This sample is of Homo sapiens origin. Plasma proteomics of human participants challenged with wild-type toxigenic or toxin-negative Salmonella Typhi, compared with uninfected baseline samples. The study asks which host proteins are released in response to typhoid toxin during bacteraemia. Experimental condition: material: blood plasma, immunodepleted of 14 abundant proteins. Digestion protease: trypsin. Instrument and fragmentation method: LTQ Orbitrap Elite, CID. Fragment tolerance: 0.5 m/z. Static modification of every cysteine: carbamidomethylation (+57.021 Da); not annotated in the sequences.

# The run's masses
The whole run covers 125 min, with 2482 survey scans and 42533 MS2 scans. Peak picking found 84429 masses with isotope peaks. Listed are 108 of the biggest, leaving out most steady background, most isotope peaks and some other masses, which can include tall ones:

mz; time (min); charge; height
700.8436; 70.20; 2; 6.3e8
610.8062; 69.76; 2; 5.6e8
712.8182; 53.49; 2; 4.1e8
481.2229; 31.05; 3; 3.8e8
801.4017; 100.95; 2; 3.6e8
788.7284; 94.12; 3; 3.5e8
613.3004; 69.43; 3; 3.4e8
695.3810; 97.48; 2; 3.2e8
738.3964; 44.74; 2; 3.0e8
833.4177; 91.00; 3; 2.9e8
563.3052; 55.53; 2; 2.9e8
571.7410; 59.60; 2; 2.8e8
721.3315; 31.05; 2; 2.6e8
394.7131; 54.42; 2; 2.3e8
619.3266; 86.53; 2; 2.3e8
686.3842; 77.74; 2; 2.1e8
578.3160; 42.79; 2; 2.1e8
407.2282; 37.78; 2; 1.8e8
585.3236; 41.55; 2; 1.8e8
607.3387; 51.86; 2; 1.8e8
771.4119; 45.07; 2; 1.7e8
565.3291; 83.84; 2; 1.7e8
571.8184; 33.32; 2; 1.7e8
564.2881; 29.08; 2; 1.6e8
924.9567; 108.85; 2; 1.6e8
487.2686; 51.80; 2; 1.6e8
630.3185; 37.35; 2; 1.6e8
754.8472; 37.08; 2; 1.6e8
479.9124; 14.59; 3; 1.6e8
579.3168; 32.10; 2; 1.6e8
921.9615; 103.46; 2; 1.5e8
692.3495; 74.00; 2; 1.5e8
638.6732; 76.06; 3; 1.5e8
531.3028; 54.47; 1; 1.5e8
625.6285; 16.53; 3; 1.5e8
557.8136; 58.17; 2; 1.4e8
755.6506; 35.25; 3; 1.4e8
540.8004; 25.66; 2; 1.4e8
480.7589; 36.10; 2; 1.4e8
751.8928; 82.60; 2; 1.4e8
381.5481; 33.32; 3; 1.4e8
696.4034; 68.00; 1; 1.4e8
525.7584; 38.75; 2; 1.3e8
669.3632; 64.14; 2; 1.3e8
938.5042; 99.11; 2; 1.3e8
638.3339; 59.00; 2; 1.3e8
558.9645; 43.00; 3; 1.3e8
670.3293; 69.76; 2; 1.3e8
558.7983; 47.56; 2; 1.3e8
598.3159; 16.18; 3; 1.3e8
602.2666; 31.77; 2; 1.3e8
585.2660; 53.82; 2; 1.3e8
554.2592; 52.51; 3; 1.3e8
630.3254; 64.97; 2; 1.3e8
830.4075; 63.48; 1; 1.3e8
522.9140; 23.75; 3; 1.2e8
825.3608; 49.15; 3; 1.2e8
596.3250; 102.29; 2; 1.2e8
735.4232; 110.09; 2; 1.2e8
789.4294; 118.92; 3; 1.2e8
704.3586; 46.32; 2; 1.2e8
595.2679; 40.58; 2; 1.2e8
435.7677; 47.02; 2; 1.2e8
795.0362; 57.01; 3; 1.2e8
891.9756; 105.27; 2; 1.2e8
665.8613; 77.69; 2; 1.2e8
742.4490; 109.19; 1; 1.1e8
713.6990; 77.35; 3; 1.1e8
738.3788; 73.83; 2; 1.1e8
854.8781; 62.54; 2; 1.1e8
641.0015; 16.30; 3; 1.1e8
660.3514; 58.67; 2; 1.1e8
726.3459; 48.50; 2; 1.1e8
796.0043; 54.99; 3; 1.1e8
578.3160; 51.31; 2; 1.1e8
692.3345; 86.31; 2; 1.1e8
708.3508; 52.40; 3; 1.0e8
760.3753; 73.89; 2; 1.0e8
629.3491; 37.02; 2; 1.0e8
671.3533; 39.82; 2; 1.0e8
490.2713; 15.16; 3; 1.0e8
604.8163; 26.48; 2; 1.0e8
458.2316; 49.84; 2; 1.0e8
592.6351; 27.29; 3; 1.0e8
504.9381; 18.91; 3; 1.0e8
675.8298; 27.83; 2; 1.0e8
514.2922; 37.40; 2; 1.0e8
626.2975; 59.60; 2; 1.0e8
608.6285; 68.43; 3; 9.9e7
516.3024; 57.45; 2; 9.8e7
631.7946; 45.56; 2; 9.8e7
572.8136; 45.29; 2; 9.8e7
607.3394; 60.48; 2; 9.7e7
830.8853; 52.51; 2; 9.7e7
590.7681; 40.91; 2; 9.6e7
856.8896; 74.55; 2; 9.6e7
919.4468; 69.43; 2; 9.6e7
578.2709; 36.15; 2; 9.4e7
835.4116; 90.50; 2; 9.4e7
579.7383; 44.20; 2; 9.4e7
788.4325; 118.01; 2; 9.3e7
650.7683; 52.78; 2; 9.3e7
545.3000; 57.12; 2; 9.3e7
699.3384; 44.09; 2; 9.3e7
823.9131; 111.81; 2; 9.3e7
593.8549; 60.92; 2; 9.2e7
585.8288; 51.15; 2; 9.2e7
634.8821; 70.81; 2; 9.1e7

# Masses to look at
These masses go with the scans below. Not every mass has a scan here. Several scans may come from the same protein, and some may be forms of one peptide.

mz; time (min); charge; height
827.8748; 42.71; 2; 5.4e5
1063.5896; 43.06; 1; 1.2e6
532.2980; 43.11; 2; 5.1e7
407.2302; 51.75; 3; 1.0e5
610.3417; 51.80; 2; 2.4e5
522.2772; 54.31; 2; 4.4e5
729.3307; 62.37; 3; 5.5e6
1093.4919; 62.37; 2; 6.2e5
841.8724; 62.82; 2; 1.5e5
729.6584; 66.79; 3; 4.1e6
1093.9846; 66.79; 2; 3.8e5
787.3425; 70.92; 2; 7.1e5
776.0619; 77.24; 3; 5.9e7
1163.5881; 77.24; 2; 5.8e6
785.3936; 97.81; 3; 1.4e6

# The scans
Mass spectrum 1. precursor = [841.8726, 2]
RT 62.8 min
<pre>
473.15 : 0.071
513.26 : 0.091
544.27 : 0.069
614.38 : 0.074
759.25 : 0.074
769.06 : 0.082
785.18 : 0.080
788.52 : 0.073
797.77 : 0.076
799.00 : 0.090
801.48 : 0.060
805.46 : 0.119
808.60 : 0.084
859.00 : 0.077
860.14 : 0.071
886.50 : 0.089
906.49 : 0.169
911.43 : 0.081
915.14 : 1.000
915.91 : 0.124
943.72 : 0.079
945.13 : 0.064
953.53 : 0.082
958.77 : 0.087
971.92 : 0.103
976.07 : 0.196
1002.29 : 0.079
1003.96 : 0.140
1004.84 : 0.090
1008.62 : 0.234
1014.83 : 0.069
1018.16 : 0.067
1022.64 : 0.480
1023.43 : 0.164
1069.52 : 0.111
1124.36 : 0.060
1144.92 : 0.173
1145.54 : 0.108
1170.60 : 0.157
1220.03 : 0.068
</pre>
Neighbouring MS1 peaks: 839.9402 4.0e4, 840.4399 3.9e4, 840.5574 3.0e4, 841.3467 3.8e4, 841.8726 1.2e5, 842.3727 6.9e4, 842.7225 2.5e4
Proposed sequence: [Formyl]-AGEQVTYTCATYYK, 35%
Source protein: Complement factor H (CFH, P08603), if the peptide is right
Assigned peaks:
513.26,b5
614.38,b6
788.52,y6-NH3
805.46,y6
906.49,y7
1069.52,y8
1170.60,y9

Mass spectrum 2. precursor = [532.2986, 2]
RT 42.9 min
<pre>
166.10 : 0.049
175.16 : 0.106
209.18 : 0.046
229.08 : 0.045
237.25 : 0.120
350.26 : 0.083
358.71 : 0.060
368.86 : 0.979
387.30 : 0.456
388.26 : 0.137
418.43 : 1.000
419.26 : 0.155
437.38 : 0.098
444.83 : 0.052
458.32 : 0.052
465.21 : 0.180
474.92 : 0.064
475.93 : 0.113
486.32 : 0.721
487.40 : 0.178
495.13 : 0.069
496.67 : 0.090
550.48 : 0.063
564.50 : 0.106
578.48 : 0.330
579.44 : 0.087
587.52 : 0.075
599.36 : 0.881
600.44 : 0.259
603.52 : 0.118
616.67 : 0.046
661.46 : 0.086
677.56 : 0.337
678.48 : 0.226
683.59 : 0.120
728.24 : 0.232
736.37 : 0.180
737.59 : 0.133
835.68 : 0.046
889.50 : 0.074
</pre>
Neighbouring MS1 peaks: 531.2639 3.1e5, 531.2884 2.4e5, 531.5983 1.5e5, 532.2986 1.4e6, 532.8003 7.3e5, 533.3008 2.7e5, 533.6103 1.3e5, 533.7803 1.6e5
Proposed sequence: IDVHLVPDR, 99%
Source protein: Complement factor H (CFH, P08603)
Assigned peaks:
175.16,y1
229.08,b2
368.86,y6++
387.30,y3
388.26,y3 isotope
418.43,y7++
465.21,b4
475.93,y8++
486.32,y4
487.40,y4 isotope
550.48,a5
578.48,b5
579.44,b5 isotope
599.36,y5
600.44,y5 isotope
677.56,b6
736.37,y6
835.68,y7
889.50,b8

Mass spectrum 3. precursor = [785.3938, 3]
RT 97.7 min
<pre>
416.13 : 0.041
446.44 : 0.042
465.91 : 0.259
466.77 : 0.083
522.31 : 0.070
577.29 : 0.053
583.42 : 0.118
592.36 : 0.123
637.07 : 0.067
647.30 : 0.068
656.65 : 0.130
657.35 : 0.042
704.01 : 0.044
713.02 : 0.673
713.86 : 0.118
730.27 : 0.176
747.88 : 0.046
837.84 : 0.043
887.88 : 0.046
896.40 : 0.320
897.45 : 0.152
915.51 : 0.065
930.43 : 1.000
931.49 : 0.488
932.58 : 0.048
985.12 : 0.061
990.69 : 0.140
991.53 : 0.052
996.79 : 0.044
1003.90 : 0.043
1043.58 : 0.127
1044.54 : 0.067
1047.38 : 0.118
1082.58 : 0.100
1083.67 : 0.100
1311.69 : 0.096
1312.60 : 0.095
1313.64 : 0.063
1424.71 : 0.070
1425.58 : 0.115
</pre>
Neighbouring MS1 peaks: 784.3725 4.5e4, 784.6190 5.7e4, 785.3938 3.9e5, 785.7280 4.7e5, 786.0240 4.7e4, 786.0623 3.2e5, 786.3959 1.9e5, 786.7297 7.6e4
Proposed sequence: [Formyl]-SITCIHGVWTQLPQCVAIDK, 25% or S[Formyl]ITCIHGVWTQLPQCVAIDK, 5%
Same sequence; the site is what is uncertain.
Source protein: Complement factor H (CFH, P08603), if the peptide is right
Assigned peaks (best match):
446.44,y4
465.91,y8++
522.31,y9++
577.29,y10-H2O++
583.42,b10-H2O++
592.36,b10++
637.07,y11++
647.30,b11-H2O++
656.65,b11++
713.02,b12++
730.27,y12++
896.40,b8
897.45,b8 isotope
930.43,y8
931.49,y8 isotope
990.69,b17++
1043.58,y9
1044.54,y9 isotope
1047.38,b18++
1082.58,b9
1311.69,b11
1312.60,b11 isotope
1424.71,b12

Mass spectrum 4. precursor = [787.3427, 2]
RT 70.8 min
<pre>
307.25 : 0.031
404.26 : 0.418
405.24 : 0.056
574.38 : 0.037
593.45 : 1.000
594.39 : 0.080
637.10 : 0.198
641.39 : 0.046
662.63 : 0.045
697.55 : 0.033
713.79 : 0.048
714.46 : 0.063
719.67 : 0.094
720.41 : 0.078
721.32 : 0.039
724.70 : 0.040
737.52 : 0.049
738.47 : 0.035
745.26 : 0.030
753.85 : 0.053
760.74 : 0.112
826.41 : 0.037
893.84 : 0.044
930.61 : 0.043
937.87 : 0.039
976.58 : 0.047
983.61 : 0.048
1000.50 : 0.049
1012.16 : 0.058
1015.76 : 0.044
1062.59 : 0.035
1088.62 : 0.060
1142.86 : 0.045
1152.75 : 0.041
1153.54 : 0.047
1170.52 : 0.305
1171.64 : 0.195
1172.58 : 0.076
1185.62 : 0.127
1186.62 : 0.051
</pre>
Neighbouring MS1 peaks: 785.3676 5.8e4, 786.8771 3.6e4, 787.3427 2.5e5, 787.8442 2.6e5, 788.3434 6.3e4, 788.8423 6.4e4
Proposed sequence: [Formyl]-WSSPPQCEGLPCK, 85%
Source protein: Complement factor H (CFH, P08603)
Assigned peaks:
307.25,y2
404.26,y3
405.24,y3 isotope
574.38,y5
593.45,y10++
637.10,y11++
1000.50,b8
1088.62,y9
1153.54,b10-NH3
1170.52,b10
1171.64,b10 isotope
1185.62,y10
1186.62,y10 isotope

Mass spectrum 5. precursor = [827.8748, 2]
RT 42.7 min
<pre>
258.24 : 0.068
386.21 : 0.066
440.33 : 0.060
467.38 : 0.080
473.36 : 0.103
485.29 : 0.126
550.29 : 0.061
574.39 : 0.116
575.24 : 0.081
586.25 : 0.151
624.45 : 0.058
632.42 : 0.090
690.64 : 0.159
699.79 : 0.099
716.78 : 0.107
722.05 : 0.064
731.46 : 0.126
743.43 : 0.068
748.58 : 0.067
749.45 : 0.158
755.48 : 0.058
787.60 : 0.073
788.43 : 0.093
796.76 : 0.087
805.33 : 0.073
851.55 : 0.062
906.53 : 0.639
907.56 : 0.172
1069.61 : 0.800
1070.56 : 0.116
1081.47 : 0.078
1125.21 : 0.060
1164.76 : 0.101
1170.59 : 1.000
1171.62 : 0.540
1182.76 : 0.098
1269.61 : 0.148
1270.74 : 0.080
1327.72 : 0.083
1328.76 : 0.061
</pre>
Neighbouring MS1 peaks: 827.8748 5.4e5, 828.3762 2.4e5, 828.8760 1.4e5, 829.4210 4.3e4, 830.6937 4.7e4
Proposed sequence: AGEQVTYTCATYYK, 99%
Source protein: Complement factor H (CFH, P08603)
Assigned peaks:
258.24,b3
386.21,b4
467.38,b5-H2O
473.36,y3
485.29,b5
574.39,y4
586.25,b6 or y9++
690.64,y11-H2O++
699.79,y11++
731.46,b7-H2O
749.45,b7
788.43,y6-NH3
805.33,y6
906.53,y7
907.56,y7 isotope
1069.61,y8
1070.56,y8 isotope
1081.47,b10
1170.59,y9
1171.62,y9 isotope
1182.76,b11
1269.61,y10
1270.74,y10 isotope
1327.72,b12-H2O

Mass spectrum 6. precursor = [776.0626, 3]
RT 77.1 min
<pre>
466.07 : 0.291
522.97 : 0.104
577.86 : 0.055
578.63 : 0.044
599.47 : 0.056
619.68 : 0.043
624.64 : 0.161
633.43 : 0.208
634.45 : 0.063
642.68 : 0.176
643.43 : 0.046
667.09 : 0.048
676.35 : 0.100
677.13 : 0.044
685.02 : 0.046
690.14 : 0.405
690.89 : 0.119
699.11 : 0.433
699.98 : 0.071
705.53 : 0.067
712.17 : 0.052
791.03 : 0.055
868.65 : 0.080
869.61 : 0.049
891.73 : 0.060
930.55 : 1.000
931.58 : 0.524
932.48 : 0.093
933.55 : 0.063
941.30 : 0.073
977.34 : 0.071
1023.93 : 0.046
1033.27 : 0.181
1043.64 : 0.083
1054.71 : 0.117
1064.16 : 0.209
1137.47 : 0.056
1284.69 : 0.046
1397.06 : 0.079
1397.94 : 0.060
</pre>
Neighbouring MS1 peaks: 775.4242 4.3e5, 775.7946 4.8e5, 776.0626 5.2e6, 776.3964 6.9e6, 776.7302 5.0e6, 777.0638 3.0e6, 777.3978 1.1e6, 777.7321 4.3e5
Proposed sequence: SITCIHGVWTQLPQCVAIDK, 99%
Source protein: Complement factor H (CFH, P08603)
Assigned peaks:
466.07,y8++
633.43,b11-H2O++
642.68,b11++
690.14,b12-H2O++
699.11,b12++
705.53,y6
868.65,b8
869.61,b8 isotope
891.73,b15++
930.55,y8
931.58,y8 isotope
941.30,b16++
1033.27,b18++
1043.64,y9
1054.71,b9
1397.06,b12
1397.94,b12 isotope

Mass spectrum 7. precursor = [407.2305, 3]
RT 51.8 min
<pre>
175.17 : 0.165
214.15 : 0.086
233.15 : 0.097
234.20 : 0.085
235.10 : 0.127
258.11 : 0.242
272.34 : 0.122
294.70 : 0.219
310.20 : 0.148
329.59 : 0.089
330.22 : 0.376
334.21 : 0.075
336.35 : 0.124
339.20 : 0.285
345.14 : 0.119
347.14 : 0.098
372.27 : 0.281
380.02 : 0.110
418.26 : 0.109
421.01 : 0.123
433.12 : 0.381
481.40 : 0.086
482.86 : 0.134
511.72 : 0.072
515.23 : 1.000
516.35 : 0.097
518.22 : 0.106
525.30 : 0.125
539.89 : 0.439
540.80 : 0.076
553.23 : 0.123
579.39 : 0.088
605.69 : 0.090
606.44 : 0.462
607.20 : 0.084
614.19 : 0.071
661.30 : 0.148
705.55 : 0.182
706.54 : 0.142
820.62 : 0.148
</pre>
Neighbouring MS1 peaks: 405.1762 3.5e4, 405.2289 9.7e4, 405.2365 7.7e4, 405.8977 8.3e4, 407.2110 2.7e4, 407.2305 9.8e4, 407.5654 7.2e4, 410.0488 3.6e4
Proposed sequence: [Formyl]-IDVHLVPDRK, 85%
Source protein: Complement factor H (CFH, P08603)
Assigned peaks:
294.70,b5-H2O++
418.26,y3
433.12,y7++
515.23,y4
516.35,y4 isotope
539.89,y9++
606.44,b5
614.19,y5
705.55,b6

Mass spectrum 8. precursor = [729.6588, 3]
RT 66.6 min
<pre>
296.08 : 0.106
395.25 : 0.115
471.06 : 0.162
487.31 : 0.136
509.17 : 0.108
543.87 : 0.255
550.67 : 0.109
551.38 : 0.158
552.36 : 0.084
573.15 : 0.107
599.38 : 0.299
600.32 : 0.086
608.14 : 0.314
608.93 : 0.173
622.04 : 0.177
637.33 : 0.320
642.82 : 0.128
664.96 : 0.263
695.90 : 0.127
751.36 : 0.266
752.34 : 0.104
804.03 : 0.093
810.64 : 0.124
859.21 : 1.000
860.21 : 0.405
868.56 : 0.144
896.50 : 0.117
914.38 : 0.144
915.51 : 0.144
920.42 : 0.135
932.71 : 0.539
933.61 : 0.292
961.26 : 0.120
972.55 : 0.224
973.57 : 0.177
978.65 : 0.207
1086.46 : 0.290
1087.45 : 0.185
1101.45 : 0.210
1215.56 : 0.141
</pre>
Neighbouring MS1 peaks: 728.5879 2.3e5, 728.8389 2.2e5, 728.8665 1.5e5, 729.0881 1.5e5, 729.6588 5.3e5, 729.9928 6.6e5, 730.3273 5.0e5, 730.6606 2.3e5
Proposed sequence: KCYFPYLEN[Deamidated]GYNQNYGR, 90% or KCYFPYLENGYN[Deamidated]QNYGR, 5%
Same sequence; the site is what is uncertain.
Source protein: Complement factor H (CFH, P08603) (or a close relative)
Assigned peaks (best match):
395.25,y3
509.17,y4
543.87,y9++
551.38,b8++
599.38,b4 or y10-H2O++
608.14,y10++
637.33,y5
664.96,y11++
751.36,y6
752.34,y6 isotope
859.21,b6
860.21,b6 isotope
868.56,y14++
914.38,y7
972.55,b7
973.57,b7 isotope
978.65,b15++
1086.46,y9
1087.45,y9 isotope
1101.45,b8
1215.56,y10

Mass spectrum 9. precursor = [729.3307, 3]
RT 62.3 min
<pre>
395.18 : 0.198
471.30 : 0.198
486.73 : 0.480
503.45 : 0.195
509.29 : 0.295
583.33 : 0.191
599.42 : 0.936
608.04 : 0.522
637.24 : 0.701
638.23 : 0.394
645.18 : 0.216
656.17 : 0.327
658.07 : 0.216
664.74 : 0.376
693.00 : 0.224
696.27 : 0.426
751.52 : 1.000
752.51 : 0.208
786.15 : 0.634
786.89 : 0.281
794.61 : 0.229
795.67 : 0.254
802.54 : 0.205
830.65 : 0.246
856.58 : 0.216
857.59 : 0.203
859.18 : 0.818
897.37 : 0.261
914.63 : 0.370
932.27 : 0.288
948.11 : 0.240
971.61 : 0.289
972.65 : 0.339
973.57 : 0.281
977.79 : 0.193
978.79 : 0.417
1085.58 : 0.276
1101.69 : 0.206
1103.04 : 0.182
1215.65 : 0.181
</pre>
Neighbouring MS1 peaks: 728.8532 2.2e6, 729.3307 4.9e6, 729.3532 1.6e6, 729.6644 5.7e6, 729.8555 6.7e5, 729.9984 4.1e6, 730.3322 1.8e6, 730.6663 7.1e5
Against scan 8, the neutral mass is about 0.98 Da lighter. Recurring here: scan 8's b7, b8, y3, y4, y6, y7, y10++ and y11++.
Proposed sequence: KCYFPYLENGYNQNYGR, 99%
Source protein: Complement factor H (CFH, P08603) (or a close relative)
Assigned peaks:
395.18,y3
509.29,y4
599.42,b4
608.04,y10++
637.24,y5 or b10++
664.74,y11++
696.27,b5
751.52,y6
752.51,y6 isotope
794.61,y13++
830.65,b13-H2O++
914.63,y7
971.61,y8
972.65,b7
1085.58,y9
1101.69,b8
1215.65,b9

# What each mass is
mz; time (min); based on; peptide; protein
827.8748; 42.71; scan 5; AGEQVTYTCATYYK; CFH
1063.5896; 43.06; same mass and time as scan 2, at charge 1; IDVHLVPDR; CFH
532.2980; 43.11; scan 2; IDVHLVPDR; CFH
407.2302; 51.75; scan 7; [Formyl]-IDVHLVPDRK; CFH
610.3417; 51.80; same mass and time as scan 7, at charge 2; [Formyl]-IDVHLVPDRK; CFH
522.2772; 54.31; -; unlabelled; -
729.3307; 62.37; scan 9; KCYFPYLENGYNQNYGR; CFH (or a close relative)
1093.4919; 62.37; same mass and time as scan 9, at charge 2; KCYFPYLENGYNQNYGR; CFH (or a close relative)
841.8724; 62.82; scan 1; [Formyl]-AGEQVTYTCATYYK (only a guess); CFH, if the peptide is right
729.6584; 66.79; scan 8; KCYFPYLEN[Deamidated]GYNQNYGR (site uncertain); CFH (or a close relative)
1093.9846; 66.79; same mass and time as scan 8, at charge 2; KCYFPYLEN[Deamidated]GYNQNYGR (site uncertain); CFH (or a close relative)
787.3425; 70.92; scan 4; [Formyl]-WSSPPQCEGLPCK; CFH
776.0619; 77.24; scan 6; SITCIHGVWTQLPQCVAIDK; CFH
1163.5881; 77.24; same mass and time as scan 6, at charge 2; SITCIHGVWTQLPQCVAIDK; CFH
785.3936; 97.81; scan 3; [Formyl]-SITCIHGVWTQLPQCVAIDK (only a guess); CFH, if the peptide is right

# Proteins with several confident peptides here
- Scans 2, 4, 5, 6, 7, 8 and 9: 6 peptides of Complement factor H (CFH, P08603). These scans cover residues 388-404, 574-583, 730-749, 920-932 and 1010-1023 of its 1231 residues. 1 of the peptides could also come from a close relative. Scans 1 and 3 may belong here too.